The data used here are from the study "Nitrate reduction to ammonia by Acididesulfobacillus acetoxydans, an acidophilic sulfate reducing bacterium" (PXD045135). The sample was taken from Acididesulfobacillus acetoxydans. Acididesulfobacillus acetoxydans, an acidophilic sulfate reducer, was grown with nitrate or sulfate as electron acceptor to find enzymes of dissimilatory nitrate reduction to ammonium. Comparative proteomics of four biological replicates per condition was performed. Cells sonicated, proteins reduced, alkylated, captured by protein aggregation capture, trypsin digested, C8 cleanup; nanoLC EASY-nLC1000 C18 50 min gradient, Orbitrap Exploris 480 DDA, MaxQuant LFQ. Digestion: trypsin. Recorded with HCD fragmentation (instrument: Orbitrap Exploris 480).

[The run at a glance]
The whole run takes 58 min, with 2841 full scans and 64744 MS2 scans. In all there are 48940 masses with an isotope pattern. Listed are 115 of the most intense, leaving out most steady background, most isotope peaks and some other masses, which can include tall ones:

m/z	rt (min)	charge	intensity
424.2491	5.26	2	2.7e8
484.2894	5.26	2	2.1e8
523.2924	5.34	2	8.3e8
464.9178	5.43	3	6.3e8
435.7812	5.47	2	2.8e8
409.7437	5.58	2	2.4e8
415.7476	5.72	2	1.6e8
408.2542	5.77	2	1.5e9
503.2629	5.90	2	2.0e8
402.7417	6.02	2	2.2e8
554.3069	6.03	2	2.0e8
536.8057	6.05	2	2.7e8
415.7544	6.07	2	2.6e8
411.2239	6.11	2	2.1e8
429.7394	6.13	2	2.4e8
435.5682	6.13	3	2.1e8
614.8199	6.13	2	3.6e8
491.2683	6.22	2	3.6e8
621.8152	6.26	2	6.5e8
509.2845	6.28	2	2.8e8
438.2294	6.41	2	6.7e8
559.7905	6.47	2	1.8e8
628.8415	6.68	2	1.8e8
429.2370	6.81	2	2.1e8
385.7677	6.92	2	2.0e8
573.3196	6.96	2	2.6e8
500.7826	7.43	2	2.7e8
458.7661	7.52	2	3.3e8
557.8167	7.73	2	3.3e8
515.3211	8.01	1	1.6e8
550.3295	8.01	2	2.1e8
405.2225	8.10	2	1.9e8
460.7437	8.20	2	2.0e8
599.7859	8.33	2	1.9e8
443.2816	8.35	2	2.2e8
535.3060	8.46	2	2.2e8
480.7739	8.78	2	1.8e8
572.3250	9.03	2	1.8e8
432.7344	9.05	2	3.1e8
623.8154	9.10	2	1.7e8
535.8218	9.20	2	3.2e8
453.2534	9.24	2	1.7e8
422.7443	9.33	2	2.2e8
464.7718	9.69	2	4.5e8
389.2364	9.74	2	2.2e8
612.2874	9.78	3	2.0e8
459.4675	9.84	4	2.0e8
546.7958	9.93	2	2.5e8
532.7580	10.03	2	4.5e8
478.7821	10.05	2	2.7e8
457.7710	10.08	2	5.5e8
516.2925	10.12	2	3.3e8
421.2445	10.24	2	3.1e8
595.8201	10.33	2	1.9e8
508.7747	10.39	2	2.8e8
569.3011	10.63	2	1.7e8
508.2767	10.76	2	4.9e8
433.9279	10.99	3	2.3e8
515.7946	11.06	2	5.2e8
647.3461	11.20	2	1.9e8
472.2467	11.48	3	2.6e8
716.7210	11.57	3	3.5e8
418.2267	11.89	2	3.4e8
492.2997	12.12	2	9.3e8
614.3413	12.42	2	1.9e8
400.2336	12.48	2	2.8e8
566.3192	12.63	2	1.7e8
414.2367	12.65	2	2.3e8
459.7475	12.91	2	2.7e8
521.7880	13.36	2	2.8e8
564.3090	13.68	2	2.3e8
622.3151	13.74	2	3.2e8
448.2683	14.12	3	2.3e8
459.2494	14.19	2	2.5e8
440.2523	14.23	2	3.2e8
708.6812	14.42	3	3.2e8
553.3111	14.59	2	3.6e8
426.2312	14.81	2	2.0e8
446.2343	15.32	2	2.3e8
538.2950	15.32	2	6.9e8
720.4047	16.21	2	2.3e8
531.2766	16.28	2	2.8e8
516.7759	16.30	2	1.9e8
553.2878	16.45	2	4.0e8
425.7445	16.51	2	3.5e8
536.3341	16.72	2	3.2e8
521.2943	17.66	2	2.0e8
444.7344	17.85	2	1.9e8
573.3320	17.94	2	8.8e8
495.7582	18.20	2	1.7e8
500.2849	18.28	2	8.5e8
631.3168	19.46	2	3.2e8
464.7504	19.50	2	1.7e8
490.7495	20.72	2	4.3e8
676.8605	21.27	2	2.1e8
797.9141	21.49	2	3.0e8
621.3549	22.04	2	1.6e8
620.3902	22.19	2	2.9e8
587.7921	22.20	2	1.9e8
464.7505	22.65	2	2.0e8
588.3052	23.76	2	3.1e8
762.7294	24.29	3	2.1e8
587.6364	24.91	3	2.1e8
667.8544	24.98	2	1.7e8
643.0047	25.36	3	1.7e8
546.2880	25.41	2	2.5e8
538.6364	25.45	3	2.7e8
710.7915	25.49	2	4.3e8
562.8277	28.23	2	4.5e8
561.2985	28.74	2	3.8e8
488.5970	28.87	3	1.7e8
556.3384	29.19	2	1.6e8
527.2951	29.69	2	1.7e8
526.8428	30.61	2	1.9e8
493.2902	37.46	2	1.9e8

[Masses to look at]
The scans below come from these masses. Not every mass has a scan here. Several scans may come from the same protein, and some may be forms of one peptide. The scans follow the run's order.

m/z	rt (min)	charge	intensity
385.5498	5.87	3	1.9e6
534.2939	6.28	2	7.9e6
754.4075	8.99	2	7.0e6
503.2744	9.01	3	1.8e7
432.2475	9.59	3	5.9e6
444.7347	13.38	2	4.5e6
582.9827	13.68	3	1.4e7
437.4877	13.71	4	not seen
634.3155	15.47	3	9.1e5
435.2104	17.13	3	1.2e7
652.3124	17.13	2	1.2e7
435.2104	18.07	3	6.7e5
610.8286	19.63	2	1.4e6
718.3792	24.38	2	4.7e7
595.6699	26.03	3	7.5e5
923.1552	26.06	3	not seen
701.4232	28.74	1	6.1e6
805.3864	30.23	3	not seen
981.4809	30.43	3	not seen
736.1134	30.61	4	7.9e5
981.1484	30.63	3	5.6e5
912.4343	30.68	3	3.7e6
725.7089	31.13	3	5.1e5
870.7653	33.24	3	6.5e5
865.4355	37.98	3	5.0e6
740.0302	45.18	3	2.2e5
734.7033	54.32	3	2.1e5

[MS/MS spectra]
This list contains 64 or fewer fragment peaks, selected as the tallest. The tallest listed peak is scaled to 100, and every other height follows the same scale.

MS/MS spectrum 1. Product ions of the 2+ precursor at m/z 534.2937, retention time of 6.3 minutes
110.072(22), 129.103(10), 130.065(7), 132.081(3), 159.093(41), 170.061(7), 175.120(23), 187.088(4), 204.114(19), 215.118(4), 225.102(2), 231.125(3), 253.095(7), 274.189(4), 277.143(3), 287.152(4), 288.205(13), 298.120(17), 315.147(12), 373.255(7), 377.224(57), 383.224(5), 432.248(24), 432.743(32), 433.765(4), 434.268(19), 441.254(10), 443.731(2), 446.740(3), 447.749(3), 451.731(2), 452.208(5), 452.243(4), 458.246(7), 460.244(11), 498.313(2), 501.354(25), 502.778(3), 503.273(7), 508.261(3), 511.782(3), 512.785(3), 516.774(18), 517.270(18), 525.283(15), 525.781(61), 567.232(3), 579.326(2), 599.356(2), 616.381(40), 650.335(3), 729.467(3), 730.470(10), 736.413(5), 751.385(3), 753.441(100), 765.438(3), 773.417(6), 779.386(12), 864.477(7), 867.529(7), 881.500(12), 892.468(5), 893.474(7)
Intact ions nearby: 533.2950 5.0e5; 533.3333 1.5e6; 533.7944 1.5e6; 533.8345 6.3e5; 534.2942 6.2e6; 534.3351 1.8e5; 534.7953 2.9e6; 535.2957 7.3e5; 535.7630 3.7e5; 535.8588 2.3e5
Fragment ions:
175.120: y1 +R
274.189: y2 +V
373.255: y3 +V
501.354: y4 +K
616.381: y5 +D
753.441: y6 +H
377.224: y6++
881.500: y7 +Q
441.254: y7++
315.147: b2 +WQ
452.208: b3 +H
567.232: b4 +D
893.474: b7 +KVV
599.356: y5-NH3
736.413: y6-NH3
864.477: y7-NH3
432.248: y7-H2O++
432.743: y7-NH3++
298.120: b2-NH3
287.152: a2
525.283: precursor-H2O++
525.781: precursor-NH3++
253.095: int. HD
110.072: imm. H
159.093: imm. W
Best hit: WQHDKVVR [0.99]

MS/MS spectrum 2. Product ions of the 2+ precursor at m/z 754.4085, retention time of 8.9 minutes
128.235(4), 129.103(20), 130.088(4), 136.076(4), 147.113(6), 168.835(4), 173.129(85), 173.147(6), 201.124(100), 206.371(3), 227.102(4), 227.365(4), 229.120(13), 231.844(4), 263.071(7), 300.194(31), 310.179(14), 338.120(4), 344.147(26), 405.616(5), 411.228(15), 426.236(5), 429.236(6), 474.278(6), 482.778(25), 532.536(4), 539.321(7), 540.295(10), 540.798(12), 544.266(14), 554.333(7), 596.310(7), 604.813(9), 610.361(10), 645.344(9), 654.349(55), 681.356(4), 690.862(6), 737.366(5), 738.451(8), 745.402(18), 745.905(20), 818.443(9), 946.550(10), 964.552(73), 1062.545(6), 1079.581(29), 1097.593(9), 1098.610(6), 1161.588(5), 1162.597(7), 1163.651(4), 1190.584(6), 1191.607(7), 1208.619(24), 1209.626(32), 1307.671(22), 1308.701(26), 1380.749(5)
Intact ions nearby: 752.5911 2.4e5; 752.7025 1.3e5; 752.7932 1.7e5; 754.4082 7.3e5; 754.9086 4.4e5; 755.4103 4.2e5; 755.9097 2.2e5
Fragment ions:
147.113: y1 +K
310.179: y2 +Y
411.228: y3 +T
539.321: y4 +K
610.361: y5 +A
738.451: y6 +K
964.552: y8 +PE
482.778: y8++
1079.581: y9 +D
540.295: y9++
1208.619: y10 +E
604.813: y10++
1307.671: y11 +V
654.349: y11++
201.124: b2 +SI
300.194: b3 +V
429.236: b4 +E
544.266: b5 +D
1097.593: b10
681.356: b12++ +TY
129.103: y1-H2O
130.088: y1-NH3
946.550: y8-H2O
1062.545: y9-NH3
1191.607: y10-NH3
596.310: y10-NH3++
645.344: y11-H2O++
173.129: a2
745.402: precursor-H2O++
745.905: precursor-NH3++
227.102: int. PE
229.120: int. VE
344.147: int. VED
426.236: int. PEKA
554.333: int. PEKAK
136.076: imm. Y
540.798: y9++ isotope
1209.626: y10 isotope
Best hit: SIVEDPEKAKTYK [0.99]

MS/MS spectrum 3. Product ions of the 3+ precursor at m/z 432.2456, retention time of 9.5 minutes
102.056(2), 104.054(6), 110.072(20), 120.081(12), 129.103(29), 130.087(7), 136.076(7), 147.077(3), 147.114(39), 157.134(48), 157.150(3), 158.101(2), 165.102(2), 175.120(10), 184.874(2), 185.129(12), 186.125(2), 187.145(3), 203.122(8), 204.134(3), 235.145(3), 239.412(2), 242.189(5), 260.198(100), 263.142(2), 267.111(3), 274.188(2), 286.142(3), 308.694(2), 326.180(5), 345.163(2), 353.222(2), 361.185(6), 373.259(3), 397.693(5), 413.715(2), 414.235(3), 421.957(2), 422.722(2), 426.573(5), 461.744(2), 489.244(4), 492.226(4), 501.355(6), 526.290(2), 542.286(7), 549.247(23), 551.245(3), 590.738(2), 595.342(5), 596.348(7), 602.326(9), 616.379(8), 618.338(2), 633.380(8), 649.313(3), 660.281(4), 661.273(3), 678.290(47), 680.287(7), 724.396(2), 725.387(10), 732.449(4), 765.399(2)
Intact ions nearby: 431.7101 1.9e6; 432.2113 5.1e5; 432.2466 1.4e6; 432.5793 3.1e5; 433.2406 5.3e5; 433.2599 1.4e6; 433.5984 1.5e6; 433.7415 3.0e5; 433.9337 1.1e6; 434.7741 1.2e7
Relative to scan 1, the neutral mass is about 227.14 Da heavier. The peaks in common include that scan's y1, y2, y3, y4 and y5. Shifted by that mass: that scan's b2 to 542.286 (b4 here).
Fragment ions:
175.120: y1 +R
274.188: y2 +V
373.259: y3 +V
501.355: y4 +K
616.379: y5 +D
308.694: y5++
414.235: b3 +ARW
542.286: b4 +Q
397.693: b6++ +HD
461.744: b7++ +K
426.573: precursor-NH3+++
110.072: imm. H
Best hit: ARWQHDKVVR [0.90]
Probable second peptide in the scan: AIEGMGER [z=2] - b2 185.129, y3 361.185, y4 492.226, y5 549.247, y6 678.290

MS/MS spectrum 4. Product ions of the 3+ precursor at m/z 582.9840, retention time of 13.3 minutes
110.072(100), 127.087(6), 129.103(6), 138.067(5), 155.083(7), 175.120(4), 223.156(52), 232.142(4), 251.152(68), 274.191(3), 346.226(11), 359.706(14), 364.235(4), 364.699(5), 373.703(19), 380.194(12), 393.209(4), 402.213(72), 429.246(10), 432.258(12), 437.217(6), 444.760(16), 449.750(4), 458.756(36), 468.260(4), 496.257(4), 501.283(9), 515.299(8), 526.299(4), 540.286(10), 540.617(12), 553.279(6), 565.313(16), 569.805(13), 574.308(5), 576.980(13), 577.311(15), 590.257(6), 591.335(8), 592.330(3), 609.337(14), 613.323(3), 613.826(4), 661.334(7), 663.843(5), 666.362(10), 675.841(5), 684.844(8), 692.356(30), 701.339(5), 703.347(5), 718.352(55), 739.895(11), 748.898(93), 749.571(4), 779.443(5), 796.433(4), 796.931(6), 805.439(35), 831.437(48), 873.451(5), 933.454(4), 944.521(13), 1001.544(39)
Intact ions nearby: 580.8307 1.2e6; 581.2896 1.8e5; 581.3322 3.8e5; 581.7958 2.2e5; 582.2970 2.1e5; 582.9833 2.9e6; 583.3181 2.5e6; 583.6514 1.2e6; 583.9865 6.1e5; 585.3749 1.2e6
Fragment ions:
432.258: y3 +REK
661.334: y5 +ND
718.352: y6 +G
831.437: y7 +L
944.521: y8 +L
1001.544: y9 +G
569.805: y10++ +H
613.323: y11++ +S
663.843: y12++ +T
692.356: y13++ +G
748.898: y14++ +L
805.439: y15++ +L
251.152: b2 +HL
364.235: b3 +L
609.337: b6 +GTS
373.703: b7++ +H
402.213: b8++ +G
458.756: b9++ +L
515.299: b10++ +L
129.103: y1-H2O
739.895: y14-H2O++
796.433: y15-H2O++
796.931: y15-NH3++
346.226: b3-H2O
364.699: b7-H2O++
393.209: b8-H2O++
449.750: b9-H2O++
223.156: a2
576.980: precursor-H2O+++
577.311: precursor-NH3+++
110.072: imm. H
613.826: y11++ isotope
Best hit: HLLGTSHGLLGNDREK [0.99]

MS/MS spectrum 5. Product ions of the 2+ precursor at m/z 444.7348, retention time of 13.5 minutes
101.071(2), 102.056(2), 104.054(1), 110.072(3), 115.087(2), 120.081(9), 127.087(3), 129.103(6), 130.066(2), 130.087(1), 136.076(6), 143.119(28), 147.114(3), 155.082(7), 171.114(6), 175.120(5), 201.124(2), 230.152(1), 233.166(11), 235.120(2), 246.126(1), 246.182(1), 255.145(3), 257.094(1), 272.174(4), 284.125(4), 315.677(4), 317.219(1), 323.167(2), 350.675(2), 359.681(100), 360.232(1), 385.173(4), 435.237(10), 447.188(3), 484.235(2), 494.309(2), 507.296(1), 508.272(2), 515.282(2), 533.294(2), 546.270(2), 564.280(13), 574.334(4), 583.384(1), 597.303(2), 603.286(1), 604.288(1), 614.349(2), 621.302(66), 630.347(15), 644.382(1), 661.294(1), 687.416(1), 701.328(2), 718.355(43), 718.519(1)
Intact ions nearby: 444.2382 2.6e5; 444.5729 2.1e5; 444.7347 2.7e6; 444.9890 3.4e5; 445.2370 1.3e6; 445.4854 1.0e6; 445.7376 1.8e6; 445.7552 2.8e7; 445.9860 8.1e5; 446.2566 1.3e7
Fragment ions:
175.120: y1 +R
272.174: y2 +P
435.237: y3 +Y
564.280: y4 +E
621.302: y5 +G
718.355: y6 +P
359.681: y6++
171.114: b2 +GL
255.145: y2-NH3
546.270: y4-H2O
603.286: y5-H2O
701.328: y6-NH3
350.675: y6-H2O++
143.119: a2
127.087: int. PG-CO
155.082: int. PG
284.125: int. PGE
447.188: int. PGEY
102.056: imm. E
136.076: imm. Y
Best hit: GLPGEYPR [0.99]

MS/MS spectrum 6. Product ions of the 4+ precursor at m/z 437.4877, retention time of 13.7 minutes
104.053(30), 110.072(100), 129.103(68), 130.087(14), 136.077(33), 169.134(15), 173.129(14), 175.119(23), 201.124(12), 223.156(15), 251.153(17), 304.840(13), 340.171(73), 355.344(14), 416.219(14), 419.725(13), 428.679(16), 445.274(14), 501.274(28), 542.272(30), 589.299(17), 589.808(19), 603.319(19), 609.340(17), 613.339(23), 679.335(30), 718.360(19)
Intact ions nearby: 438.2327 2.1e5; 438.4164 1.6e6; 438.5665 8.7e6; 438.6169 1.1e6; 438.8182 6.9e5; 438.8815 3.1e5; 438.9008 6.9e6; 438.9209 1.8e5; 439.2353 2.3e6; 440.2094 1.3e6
The same neutral mass as scan 4, in a different charge state and at about the same time. Shared peaks include that scan's b2, b6 and y6.
Fragment ions:
718.360: y6
416.219: y7++ +L
501.274: y9++ +GL
251.153: b2 +HL
609.340: b6
129.103: y1-H2O
130.087: y1-NH3
223.156: a2
110.072: imm. H
Best hit: HLLGTSHGLLGNDREK [0.90]

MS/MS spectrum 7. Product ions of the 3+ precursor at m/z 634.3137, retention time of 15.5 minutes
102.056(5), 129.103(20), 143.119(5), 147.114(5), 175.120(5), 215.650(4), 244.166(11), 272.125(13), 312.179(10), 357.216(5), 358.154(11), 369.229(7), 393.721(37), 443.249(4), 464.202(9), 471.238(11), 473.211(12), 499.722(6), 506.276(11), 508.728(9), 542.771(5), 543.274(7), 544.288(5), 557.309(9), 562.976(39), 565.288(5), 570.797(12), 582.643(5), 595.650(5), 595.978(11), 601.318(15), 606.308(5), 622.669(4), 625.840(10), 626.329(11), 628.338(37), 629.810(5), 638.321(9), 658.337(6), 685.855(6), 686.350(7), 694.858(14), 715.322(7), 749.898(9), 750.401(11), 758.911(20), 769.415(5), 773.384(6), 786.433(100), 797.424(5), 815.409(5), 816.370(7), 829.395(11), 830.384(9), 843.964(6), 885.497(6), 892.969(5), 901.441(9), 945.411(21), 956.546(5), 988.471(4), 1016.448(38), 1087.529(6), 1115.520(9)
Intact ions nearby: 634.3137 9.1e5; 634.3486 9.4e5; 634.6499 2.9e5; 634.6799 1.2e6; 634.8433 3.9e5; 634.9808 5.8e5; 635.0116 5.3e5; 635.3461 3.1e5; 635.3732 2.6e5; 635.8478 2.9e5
Fragment ions:
147.114: y1 +K
244.166: y2 +P
786.433: y7
393.721: y7++
885.497: y8 +V
443.249: y8++
956.546: y9 +A
658.337: y12++ +ETE
595.978: y16+++
715.322: b6
816.370: b7 +T
945.411: b8 +E
473.211: b8++
1016.448: b9 +A
508.728: b9++
1115.520: b10 +V
829.395: b15++
129.103: y1-H2O
769.415: y7-NH3
464.202: b8-H2O++
499.722: b9-H2O++
1087.529: a10
543.274: int. PGRTM
102.056: imm. E
Best hit: DWRAGETEAVPGRTMPK [0.90]

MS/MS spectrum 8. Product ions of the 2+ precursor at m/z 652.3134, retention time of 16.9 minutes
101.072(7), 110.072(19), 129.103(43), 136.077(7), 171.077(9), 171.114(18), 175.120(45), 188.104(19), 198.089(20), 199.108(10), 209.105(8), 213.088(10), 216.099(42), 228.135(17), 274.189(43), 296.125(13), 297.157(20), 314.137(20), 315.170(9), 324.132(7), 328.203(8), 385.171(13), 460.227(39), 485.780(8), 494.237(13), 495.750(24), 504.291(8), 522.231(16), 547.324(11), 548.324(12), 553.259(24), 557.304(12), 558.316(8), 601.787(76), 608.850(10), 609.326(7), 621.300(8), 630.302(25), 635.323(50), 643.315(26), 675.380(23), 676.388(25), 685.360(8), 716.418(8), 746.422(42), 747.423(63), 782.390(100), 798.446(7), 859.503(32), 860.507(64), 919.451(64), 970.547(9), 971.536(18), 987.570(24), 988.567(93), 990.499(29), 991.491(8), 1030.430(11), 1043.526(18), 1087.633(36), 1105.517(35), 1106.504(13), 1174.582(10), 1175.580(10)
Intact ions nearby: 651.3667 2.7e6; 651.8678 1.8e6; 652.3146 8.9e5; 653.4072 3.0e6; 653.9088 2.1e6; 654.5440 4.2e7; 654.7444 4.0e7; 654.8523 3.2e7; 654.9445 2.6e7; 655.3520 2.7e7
Fragment ions:
175.120: y1 +R
274.189: y2 +V
635.323: y5 +MTE
782.390: y6 +F
919.451: y7 +H
460.227: y7++
990.499: y8 +A
495.750: y8++
1105.517: y9 +D
553.259: y9++
601.787: y10++ +P
199.108: b2 +TP
314.137: b3 +D
385.171: b4 +A
522.231: b5 +H
1030.430: b9
296.125: b3-H2O
171.114: a2
494.237: a5
643.315: precursor-H2O++
209.105: int. AH
213.088: int. PD
324.132: int. DAH
110.072: imm. H
Best hit: TPDAHFMTEVR [0.99]
Probable second peptide in the scan: NTVQLAQTTGLR [z=2] - b2 216.099, b3 315.170, y5 547.324, y6 675.380, y7 746.422, y8 859.503

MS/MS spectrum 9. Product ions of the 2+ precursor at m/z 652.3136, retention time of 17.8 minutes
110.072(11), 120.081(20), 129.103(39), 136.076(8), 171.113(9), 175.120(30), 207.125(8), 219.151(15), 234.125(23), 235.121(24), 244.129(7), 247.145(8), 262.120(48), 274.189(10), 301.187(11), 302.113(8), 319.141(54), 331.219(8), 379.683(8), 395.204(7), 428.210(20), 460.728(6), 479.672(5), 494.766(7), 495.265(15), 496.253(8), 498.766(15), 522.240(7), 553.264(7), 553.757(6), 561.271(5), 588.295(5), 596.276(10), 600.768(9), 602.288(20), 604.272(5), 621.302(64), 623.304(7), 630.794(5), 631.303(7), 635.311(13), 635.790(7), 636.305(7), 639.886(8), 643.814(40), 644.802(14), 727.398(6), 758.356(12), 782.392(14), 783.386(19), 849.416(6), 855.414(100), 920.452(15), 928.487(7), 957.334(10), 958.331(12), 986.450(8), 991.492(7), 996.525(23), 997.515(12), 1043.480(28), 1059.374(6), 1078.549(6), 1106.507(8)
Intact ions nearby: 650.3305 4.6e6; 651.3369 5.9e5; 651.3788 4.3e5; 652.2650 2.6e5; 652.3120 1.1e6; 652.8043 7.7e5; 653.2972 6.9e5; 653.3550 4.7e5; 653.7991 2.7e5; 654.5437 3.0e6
Same precursor as scan 8. Shared peaks include scan 8's b5, y1, y2, y5, y6 and y9++.
Fragment ions:
175.120: y1 +R
274.189: y2 +V
635.311: y5 +MTE
782.392: y6 +F
553.264: y9++ +DAH
522.240: b5
171.113: a2
110.072: imm. H
120.081: imm. F
Best hit: TPDAHFMTEVR [0.90]

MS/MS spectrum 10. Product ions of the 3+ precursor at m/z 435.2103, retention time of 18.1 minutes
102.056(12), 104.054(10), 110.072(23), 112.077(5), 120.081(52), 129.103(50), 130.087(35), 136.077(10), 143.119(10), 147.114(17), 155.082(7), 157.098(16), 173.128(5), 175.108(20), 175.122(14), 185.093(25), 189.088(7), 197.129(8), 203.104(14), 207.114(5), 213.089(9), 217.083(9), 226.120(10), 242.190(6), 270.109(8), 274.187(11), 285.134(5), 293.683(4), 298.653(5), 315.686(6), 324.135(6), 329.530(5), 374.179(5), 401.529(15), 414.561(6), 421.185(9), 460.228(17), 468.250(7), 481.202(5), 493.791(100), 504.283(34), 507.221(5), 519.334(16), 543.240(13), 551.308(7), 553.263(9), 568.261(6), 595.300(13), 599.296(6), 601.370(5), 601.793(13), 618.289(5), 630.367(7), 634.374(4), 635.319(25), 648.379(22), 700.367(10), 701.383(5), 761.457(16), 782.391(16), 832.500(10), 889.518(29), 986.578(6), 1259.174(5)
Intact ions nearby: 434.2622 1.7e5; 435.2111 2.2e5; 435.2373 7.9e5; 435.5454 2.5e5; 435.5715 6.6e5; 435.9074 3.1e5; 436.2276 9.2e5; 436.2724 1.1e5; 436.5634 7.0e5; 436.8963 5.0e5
The same neutral mass as scan 8, at another charge. Recurring here: scan 8's y1, y2, y5, y6, y7++, y9++ and y10++.
Fragment ions:
175.122: y1 +R
274.187: y2 +V
504.283: y4 +TE
635.319: y5 +M
782.391: y6 +F
460.228: y7++ +H
553.263: y9++ +DA
601.793: y10++ +P
401.529: y10+++
618.289: y5-NH3
324.135: int. DAH
421.185: int. PDAH
102.056: imm. E
104.054: imm. M
110.072: imm. H
120.081: imm. F
Best hit: TPDAHFMTEVR [0.99]

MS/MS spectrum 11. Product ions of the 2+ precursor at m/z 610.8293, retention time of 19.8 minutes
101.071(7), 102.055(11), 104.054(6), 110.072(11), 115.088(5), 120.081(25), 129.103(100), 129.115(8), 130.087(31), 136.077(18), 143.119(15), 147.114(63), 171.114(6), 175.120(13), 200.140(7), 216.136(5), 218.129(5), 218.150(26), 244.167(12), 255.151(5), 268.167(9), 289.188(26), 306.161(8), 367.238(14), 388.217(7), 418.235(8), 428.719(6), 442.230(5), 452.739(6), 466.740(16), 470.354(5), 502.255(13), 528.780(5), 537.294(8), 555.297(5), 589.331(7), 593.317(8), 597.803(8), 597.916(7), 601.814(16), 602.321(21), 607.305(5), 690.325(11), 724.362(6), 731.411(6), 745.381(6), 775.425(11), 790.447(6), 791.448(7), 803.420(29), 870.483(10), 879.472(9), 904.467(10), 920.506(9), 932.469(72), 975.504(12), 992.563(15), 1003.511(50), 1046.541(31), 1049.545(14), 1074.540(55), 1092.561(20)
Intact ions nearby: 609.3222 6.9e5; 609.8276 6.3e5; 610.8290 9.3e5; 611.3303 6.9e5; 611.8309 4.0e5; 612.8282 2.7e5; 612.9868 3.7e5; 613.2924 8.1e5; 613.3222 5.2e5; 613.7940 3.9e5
Fragment ions:
147.114: y1 +K
218.150: y2 +A
289.188: y3 +A
418.235: y4 +E
537.294: y9++
690.325: b5
803.420: b6 +I
932.469: b7 +E
466.740: b7++
1003.511: b8 +A
502.255: b8++
1074.540: b9 +A
129.103: y1-H2O
130.087: y1-NH3
200.140: y2-H2O
870.483: y8-NH3
528.780: y9-NH3++
306.161: a2
775.425: a6
904.467: a7
975.504: a8
1046.541: a9
601.814: precursor-H2O++
602.321: precursor-NH3++
102.055: imm. E
120.081: imm. F
129.115: imm. R
Best hit: FWREAIEAAK [0.99]

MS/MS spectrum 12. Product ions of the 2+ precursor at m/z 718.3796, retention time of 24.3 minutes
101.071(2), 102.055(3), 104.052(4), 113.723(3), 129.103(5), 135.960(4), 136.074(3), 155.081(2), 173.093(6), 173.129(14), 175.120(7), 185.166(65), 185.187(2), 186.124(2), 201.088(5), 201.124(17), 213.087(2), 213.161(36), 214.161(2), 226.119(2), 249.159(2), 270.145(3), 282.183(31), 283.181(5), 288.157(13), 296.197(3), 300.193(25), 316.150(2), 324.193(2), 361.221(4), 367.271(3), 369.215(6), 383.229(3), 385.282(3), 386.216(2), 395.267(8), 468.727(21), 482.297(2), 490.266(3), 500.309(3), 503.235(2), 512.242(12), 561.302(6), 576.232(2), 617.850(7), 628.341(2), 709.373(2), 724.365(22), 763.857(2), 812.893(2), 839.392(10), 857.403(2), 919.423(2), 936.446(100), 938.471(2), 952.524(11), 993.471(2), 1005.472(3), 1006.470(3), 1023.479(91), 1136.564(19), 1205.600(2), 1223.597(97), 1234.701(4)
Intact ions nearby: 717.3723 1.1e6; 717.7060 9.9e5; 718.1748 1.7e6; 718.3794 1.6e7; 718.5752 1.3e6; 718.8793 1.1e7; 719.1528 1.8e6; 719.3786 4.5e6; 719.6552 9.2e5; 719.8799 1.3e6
Fragment ions:
175.120: y1 +R
361.221: y3 +SV
490.266: y4 +E
561.302: y5 +A
724.365: y6 +Y
839.392: y7 +D
936.446: y8 +P
468.727: y8++
1023.479: y9 +S
512.242: y9++
1136.564: y10 +I
1223.597: y11 +S
213.161: b2 +VI
300.193: b3 +S
500.309: b5 +IS
919.423: y8-NH3
1005.472: y9-H2O
503.235: y9-H2O++
282.183: b3-H2O
395.267: b4-H2O
482.297: b5-H2O
185.166: a2
709.373: precursor-H2O++
173.129: int. IS-CO
201.124: int. IS
213.087: int. PD
270.145: int. SIS-H2O
288.157: int. SIS
316.150: int. ESV
576.232: int. PDYAE
102.055: imm. E
136.074: imm. Y
1006.470: y9-H2O isotope
Best hit: VISISPDYAESVR [0.99]
Probable second peptide in the scan: AETDVVTISHHHFDHDAVQVLPGKPQVIEGPGR [z=5] - b2 201.088, y4 386.216, y6 628.341, y9 952.524, y12 1234.701

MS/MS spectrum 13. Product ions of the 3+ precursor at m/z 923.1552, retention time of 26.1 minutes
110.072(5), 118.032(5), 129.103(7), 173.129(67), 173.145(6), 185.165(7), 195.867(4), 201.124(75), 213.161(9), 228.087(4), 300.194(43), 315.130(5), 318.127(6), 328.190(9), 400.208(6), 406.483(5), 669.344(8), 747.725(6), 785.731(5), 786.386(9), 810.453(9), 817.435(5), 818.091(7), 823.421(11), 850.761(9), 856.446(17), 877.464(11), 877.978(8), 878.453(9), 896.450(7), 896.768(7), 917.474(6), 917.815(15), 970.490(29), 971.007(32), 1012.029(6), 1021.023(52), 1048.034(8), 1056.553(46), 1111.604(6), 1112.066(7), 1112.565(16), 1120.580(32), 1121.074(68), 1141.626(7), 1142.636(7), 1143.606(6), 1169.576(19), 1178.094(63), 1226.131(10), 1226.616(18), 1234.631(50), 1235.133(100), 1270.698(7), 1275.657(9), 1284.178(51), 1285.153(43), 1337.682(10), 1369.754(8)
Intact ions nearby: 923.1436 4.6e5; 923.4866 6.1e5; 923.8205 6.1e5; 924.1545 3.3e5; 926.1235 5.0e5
Fragment ions:
1337.682: y12
669.344: y12++
877.464: y15++ +FRI
970.490: y17++ +GE
1021.023: y18++ +T
1056.553: y19++ +A
1120.580: y20++ +Q
1178.094: y21++ +D
1234.631: y22++ +L
823.421: y22+++
1284.178: y23++ +V
856.446: y23+++
201.124: b2 +TV
300.194: b3 +V
129.103: y1-H2O
1012.029: y18-H2O++
1048.034: y19-NH3++
1112.066: y20-NH3++
1169.576: y21-NH3++
1226.131: y22-NH3++
1275.657: y23-NH3++
810.453: b8-H2O
173.129: a2
917.474: precursor-NH3+++
185.165: int. VL-CO
213.161: int. VL
315.130: int. DQA
328.190: int. VLD
110.072: imm. H
917.815: precursor-NH3+++ isotope
1112.565: y20-NH3++ isotope
1121.074: y20++ isotope
1235.133: y22++ isotope
Best hit: TVVLDQATGEFRIPNGSIGHRWEGK [0.90]

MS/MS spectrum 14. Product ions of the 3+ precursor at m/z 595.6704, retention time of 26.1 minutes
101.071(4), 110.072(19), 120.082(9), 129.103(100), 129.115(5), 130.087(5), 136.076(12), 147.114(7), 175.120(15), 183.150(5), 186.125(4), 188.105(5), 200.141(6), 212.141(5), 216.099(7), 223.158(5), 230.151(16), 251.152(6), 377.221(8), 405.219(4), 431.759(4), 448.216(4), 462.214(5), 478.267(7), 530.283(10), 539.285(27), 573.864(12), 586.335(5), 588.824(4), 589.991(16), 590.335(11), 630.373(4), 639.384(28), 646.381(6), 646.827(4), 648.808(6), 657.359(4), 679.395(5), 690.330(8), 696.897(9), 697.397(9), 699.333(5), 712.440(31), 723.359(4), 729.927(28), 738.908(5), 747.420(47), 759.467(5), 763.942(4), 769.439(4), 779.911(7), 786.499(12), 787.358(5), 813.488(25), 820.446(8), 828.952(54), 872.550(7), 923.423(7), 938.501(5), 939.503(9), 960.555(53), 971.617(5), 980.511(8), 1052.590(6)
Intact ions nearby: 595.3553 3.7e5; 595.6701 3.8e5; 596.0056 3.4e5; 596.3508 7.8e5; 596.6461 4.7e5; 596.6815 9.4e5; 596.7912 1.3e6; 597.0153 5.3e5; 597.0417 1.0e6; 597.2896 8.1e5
Fragment ions:
175.120: y1 +R
573.864: y9++
639.384: y10++ +M
696.897: y11++ +D
747.420: y12++ +T
828.952: y13++ +Y
630.373: y10-H2O++
738.908: y12-NH3++
820.446: y13-NH3++
188.105: b3-H2O++
589.991: precursor-NH3+++
110.072: imm. H
129.115: imm. R
136.076: imm. Y
697.397: y11++ isotope
Best hit: KYTDMPHLLLLERR [0.90]
Probable second peptide in the scan: NTITEEKVLLEELKK [z=3] - y1 147.114, b2 216.099, y5 646.381, y6 759.467, y7 872.550, y8 971.617

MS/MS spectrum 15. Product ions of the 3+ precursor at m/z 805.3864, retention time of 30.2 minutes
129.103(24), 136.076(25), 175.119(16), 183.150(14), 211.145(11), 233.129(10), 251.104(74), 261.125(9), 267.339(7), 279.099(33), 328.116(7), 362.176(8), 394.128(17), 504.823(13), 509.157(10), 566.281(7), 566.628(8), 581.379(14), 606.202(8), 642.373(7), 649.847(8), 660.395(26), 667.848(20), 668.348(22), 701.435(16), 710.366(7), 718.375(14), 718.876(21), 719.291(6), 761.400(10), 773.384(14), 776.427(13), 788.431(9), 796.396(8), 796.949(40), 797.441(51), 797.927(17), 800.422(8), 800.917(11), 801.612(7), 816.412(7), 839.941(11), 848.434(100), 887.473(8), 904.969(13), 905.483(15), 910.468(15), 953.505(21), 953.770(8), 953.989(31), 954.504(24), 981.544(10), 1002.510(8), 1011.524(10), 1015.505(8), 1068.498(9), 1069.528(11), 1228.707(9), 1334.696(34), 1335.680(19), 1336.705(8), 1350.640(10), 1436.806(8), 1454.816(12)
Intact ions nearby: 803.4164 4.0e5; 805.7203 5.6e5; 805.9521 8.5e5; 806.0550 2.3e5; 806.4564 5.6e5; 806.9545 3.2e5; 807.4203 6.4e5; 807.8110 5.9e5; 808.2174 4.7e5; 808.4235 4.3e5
Fragment ions:
1334.696: y11
667.848: y11++
718.375: y12++ +T
848.434: y14++ +PY
904.969: y15++ +L
953.505: y16++ +P
279.099: b2 +DY
394.128: b3 +D
509.157: b4 +D
606.202: b5 +P
719.291: b6 +L
129.103: y1-H2O
1002.510: y17-NH3++
251.104: a2
328.116: int. DDP
362.176: int. PYT
136.076: imm. Y
668.348: y11++ isotope
718.876: y12++ isotope
Best hit: DYDDPLPYTPAWQERYTGVK [0.90]

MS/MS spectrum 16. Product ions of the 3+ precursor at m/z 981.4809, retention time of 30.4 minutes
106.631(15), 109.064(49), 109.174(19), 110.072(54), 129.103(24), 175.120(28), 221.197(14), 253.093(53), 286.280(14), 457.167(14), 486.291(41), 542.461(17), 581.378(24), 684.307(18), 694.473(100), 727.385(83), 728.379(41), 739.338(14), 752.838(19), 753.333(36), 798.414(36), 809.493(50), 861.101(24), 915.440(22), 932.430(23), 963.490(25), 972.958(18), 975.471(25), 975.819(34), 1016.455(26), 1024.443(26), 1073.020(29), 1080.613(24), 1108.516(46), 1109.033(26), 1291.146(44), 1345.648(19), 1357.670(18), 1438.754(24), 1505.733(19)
Fragment ions:
727.385: y6
798.414: y7 +A
1345.648: y24++
253.093: b2 +HD
684.307: b12++
752.838: b13++ +H
1016.455: b18++
1108.516: b20++ +IA
129.103: y1-H2O
975.471: precursor-H2O+++
110.072: imm. H
Best hit: HDLSSTDMHPFVHPFN(deam)PAIAPPWEAK [0.55]

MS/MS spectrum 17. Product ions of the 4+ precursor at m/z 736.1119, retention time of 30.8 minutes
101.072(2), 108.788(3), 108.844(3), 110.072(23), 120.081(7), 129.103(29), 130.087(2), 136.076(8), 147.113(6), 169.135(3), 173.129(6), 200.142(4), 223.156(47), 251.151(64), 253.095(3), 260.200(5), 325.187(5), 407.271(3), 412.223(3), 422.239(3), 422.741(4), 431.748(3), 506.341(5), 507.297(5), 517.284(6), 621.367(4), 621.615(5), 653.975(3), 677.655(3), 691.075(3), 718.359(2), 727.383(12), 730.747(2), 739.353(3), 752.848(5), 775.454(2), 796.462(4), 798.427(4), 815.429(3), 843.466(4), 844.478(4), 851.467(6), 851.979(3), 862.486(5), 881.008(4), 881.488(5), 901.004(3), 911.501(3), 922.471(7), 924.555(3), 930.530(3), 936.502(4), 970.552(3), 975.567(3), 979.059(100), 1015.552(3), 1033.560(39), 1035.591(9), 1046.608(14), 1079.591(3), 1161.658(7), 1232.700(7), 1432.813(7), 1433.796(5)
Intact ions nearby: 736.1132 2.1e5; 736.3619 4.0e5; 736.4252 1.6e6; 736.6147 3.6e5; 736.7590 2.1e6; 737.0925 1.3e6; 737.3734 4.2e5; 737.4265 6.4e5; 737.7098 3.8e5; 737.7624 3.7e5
Fragment ions:
147.113: y1 +K
727.383: y6
798.427: y7 +A
911.501: y8 +I
1079.591: y10 +PA
253.095: b2 +HD
752.848: b13++
621.615: b16+++ +PFN
653.975: b17+++ +P
677.655: b18+++ +A
129.103: y1-H2O
130.087: y1-NH3
200.142: y2-H2O
110.072: imm. H
120.081: imm. F
Best hit: HDLSSTDMHPFVHPFNPAIAPPWEAK [0.90]
Probable second peptide in the scan: HLPVQSISLAKPSLDDVFLK [z=3] - b2 251.151, y2 260.200, y3 407.271, y4 506.341, y5 621.367, b7 775.454, b8 862.486, b9 975.567, y9 1033.560, b10 1046.608, y10 1161.658, y11 1232.700, y13 1432.813

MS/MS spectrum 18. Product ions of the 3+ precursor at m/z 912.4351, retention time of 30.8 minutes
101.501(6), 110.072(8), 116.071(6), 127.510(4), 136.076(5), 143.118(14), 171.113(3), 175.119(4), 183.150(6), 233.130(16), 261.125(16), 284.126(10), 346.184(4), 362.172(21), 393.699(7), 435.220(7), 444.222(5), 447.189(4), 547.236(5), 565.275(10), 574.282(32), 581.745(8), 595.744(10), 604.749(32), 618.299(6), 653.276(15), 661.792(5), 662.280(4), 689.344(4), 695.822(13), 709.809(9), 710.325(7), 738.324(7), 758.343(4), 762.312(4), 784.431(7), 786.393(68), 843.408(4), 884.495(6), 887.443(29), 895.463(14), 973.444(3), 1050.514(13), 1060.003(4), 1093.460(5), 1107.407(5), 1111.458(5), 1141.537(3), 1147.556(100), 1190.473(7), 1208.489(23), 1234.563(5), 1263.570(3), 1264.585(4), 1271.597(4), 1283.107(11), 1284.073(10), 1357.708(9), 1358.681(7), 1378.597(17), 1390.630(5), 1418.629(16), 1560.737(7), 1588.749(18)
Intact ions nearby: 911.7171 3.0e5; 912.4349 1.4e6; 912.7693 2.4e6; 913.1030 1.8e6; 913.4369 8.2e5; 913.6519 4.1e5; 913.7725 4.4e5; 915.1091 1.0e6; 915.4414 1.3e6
Relative to scan 5, the neutral mass is about 1846.83 Da heavier. Shared peaks include that scan's b2 and y1. Moved by the same mass, divided by the ion's charge: that scan's y6++ to 1283.107 (y21++ here).
Fragment ions:
175.119: y1 +R
618.299: y4 +WQE
689.344: y5 +A
786.393: y6 +P
393.699: y6++
887.443: y7 +T
444.222: y7++
1050.514: y8 +Y
1147.556: y9 +P
574.282: y9++
1357.708: y11 +PL
1060.003: y17++
1141.537: y18++ +Y
1234.563: y20++ +GE
1283.107: y21++ +P
171.113: b2 +GL
1263.570: b11
1378.597: b12 +D
738.324: b13++ +P
1588.749: b14 +L
843.408: b15++ +P
435.220: y7-H2O++
565.275: y9-H2O++
143.118: a2
1560.737: a14
233.130: int. YP-CO
261.125: int. YP
284.126: int. PGE
362.172: int. PYT
447.189: int. PGEY
762.312: int. PRDYDD
136.076: imm. Y
Best hit: GLPGEYPRDYDDPLPYTPAWQER [0.99]

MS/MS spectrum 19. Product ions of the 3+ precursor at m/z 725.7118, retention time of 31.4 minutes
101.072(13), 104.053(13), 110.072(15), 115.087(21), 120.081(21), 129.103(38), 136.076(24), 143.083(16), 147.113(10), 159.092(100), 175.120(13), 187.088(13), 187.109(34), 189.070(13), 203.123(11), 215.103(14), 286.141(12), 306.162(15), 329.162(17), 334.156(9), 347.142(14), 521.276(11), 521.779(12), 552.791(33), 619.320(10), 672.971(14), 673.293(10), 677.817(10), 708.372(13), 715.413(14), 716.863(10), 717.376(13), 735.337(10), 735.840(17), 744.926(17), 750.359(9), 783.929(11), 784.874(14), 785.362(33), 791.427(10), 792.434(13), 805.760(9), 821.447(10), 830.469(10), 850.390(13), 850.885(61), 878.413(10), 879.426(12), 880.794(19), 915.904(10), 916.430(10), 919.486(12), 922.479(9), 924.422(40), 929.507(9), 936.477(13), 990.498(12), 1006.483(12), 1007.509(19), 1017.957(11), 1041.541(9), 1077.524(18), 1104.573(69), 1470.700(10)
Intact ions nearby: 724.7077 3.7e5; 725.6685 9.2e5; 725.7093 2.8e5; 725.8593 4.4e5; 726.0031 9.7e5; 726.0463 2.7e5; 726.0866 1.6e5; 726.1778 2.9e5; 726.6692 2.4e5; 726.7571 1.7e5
Fragment ions:
147.113: y1 +K
715.413: y6
1041.541: y9 +PDN
521.276: y9++
791.427: b7
129.103: y1-H2O
1006.483: b18-NH3++
120.081: imm. F
521.779: y9++ isotope
Best hit: TKTLEFAVEDPDNPLNFPK [0.60]
Probable second peptide in the scan: AAWFMVDNYAQQMSDRNK [z=3] - b2 143.083, b3 329.162, y5 619.320, y6 750.359, y7 878.413

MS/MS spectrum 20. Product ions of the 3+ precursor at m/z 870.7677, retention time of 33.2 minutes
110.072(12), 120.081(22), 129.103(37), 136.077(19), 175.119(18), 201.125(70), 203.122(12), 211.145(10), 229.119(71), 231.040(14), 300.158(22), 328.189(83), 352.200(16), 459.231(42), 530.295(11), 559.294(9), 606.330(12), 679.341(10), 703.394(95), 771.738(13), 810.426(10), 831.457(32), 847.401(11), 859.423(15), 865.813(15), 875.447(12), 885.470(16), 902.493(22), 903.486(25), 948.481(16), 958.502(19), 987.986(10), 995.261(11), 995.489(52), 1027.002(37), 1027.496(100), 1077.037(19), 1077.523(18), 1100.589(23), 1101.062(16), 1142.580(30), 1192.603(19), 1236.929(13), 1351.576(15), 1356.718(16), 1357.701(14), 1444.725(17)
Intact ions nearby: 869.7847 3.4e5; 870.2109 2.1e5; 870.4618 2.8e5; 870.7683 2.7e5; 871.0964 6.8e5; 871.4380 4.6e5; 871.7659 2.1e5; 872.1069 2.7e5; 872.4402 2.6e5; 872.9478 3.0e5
Fragment ions:
175.119: y1 +R
703.394: y6
352.200: y6++
831.457: y7 +Q
902.493: y8 +A
1027.002: y18++
229.119: b2 +DI
328.189: b3 +V
459.231: b4 +M
885.470: y8-NH3
201.125: a2
211.145: int. PL
110.072: imm. H
120.081: imm. F
Best hit: DIVMVPLM(ox)HDSPDELAQPFGQVR [0.90]

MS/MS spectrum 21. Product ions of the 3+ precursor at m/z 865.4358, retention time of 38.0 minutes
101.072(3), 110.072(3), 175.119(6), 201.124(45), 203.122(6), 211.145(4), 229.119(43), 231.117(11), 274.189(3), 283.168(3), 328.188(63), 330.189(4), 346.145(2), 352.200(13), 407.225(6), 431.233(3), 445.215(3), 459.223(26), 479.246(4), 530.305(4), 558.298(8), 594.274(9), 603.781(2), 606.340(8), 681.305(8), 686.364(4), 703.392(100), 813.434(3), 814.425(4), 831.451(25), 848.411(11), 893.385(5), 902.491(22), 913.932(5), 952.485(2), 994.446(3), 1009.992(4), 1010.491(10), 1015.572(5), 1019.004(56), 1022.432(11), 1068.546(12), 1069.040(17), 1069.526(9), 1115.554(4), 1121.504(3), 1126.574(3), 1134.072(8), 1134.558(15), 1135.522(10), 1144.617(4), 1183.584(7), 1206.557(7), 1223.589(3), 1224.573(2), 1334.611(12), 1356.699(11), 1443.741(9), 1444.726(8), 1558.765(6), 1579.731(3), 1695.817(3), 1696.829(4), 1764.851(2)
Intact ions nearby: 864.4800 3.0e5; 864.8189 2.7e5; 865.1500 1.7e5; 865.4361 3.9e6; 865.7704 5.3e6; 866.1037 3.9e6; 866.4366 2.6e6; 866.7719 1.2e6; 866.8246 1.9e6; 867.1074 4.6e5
Compared with scan 20, the neutral mass is about 16.00 Da lighter. Shared peaks include that scan's b2, b3, y1, y6, y6++, y7 and y8. Moved by the same mass, divided by the ion's charge: scan 20's y18++ to 1019.004.
Fragment ions:
175.119: y1 +R
274.189: y2 +V
606.340: y5 +FGQ
703.392: y6 +P
352.200: y6++
831.451: y7 +Q
902.491: y8 +A
1015.572: y9 +L
1144.617: y10 +E
1356.699: y12 +PD
1443.741: y13 +S
1558.765: y14 +D
1695.817: y15 +H
848.411: y15++
913.932: y16++ +M
1019.004: y18++ +PL
1068.546: y19++ +V
1183.584: y21++ +VM
229.119: b2 +DI
328.188: b3 +V
558.298: b5 +MV
1579.731: b14
686.364: y6-NH3
814.425: y7-NH3
1009.992: y18-H2O++
1010.491: y18-NH3++
201.124: a2
530.305: a5
203.122: int. VM-CO
211.145: int. PL
231.117: int. VM
330.189: int. VMV
479.246: int. PLMH
594.274: int. PLMHD
681.305: int. PLMHDS
101.072: imm. Q
110.072: imm. H
1069.040: y19++ isotope
1696.829: y15 isotope
Best hit: DIVMVPLMHDSPDELAQPFGQVR [0.99]

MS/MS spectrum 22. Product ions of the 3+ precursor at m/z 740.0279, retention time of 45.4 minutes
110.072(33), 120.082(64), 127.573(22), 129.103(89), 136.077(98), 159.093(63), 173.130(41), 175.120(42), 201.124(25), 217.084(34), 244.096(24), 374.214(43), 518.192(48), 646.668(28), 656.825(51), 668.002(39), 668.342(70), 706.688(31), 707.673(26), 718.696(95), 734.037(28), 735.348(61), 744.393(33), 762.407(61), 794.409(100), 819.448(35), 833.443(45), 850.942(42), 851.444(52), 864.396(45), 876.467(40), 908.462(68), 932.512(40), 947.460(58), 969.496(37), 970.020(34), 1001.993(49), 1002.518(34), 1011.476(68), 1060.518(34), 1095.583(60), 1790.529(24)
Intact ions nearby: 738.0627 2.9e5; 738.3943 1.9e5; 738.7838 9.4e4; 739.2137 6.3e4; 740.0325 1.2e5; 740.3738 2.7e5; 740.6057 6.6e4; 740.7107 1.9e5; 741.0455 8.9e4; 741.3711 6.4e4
Fragment ions:
175.120: y1 +R
656.825: y11++
794.409: y13++ +FK
850.942: y14++ +I
908.462: y15++ +D
668.002: y16+++ +W
217.084: b2 +TD
518.192: b4 +WD
762.407: y13-CH4SO++
876.467: y15-CH4SO++
718.696: precursor-CH4SO+++
120.082: imm. F
159.093: imm. W
668.342: y16+++ isotope
851.444: y14++ isotope
Best hit: TDWDIFKSLAERFSEM(ox)AR [0.90]

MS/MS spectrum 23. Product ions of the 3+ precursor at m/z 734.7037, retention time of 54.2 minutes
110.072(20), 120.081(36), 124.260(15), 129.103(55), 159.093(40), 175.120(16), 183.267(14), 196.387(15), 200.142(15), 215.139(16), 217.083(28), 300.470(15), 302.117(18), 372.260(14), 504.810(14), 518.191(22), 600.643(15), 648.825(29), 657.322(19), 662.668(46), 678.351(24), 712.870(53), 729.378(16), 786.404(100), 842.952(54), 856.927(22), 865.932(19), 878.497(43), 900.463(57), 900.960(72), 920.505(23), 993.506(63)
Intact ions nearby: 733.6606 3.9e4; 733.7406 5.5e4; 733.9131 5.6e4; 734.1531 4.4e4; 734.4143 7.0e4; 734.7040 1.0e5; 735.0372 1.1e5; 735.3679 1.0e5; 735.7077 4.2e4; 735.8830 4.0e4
Relative to scan 22, this peptide measures about 15.97 Da lighter. Recurring here: that scan's b2, b4 and y1. Shifted by that mass, divided by the ion's charge: scan 22's y11++ to 648.825, y14++ to 842.952, y15++ to 900.463, y16+++ to 662.668.
Fragment ions:
175.120: y1 +R
648.825: y11++
712.870: y12++ +K
786.404: y13++ +F
842.952: y14++ +I
900.463: y15++ +D
600.643: y15+++
993.506: y16++ +W
662.668: y16+++
217.083: b2 +TD
518.191: b4 +WD
302.117: int. DW
120.081: imm. F
159.093: imm. W
900.960: y15++ isotope
Best hit: TDWDIFKSLAERFSEMAR [0.90]

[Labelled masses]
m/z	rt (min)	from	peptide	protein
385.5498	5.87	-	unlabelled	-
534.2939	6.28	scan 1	WQHDKVVR	nitrate reductase (quinone) (A0A8S0WF62)
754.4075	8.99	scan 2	SIVEDPEKAKTYK	nitrate reductase (quinone) (A0A8S0WF62)
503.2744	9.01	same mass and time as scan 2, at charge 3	SIVEDPEKAKTYK	nitrate reductase (quinone) (A0A8S0WF62)
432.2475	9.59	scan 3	ARWQHDKVVR	nitrate reductase (quinone) (A0A8S0WF62)
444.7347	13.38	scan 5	GLPGEYPR	nitrate reductase (quinone) (A0A8S0WF62)
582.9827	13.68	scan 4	HLLGTSHGLLGNDREK	nitrate reductase (quinone) (A0A8S0WF62)
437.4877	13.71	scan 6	HLLGTSHGLLGNDREK	nitrate reductase (quinone) (A0A8S0WF62)
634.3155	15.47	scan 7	DWRAGETEAVPGRTMPK	nitrate reductase (quinone) (A0A8S0WF62)
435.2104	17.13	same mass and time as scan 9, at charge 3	TPDAHFMTEVR	nitrate reductase (quinone) (A0A8S0WF62)
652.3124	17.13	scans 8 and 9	TPDAHFMTEVR	nitrate reductase (quinone) (A0A8S0WF62)
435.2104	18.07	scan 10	TPDAHFMTEVR	nitrate reductase (quinone) (A0A8S0WF62)
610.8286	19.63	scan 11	FWREAIEAAK	nitrate reductase (quinone) (A0A8S0WF62)
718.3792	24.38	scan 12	VISISPDYAESVR	nitrate reductase (quinone) (A0A8S0WF62)
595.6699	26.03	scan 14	KYTDMPHLLLLERR	nitrate reductase (quinone) (A0A8S0WF62)
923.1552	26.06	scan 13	TVVLDQATGEFRIPNGSIGHRWEGK	nitrate reductase (quinone) (A0A8S0WF62)
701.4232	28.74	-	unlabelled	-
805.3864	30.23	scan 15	DYDDPLPYTPAWQERYTGVK	nitrate reductase (quinone) (A0A8S0WF62)
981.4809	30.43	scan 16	HDLSSTDMHPFVHPFN(deam)PAIAPPWEAK (uncertain)	nitrate reductase (quinone) (A0A8S0WF62), if the peptide is right
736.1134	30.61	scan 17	HDLSSTDMHPFVHPFNPAIAPPWEAK	nitrate reductase (quinone) (A0A8S0WF62)
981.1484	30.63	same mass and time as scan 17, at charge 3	HDLSSTDMHPFVHPFNPAIAPPWEAK	nitrate reductase (quinone) (A0A8S0WF62)
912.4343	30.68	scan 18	GLPGEYPRDYDDPLPYTPAWQER	nitrate reductase (quinone) (A0A8S0WF62)
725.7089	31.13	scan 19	TKTLEFAVEDPDNPLNFPK (uncertain)	nitrate reductase (quinone) (A0A8S0WF62), if the peptide is right
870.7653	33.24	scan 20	DIVMVPLM(ox)HDSPDELAQPFGQVR	nitrate reductase (quinone) (A0A8S0WF62)
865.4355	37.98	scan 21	DIVMVPLMHDSPDELAQPFGQVR	nitrate reductase (quinone) (A0A8S0WF62)
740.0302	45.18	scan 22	TDWDIFKSLAERFSEM(ox)AR	nitrate reductase (quinone) (A0A8S0WF62)
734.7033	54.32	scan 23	TDWDIFKSLAERFSEMAR	nitrate reductase (quinone) (A0A8S0WF62)

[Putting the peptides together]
- Scans 1, 2, 3, 4, 5, 6, 7, 8, 9, 10, 11, 12, 13, 14, 15, 17, 18, 20, 21, 22 and 23: 16 peptides of nitrate reductase (quinone) (DEACI_1355, A0A8S0WF62). These scans cover residues 41-50, 124-133, 141-153, 265-275, 281-293, 336-349, 375-399, 477-504, 723-738, 785-828 and 837-876 of its 1228 residues. Scans 16 and 19 may belong here too.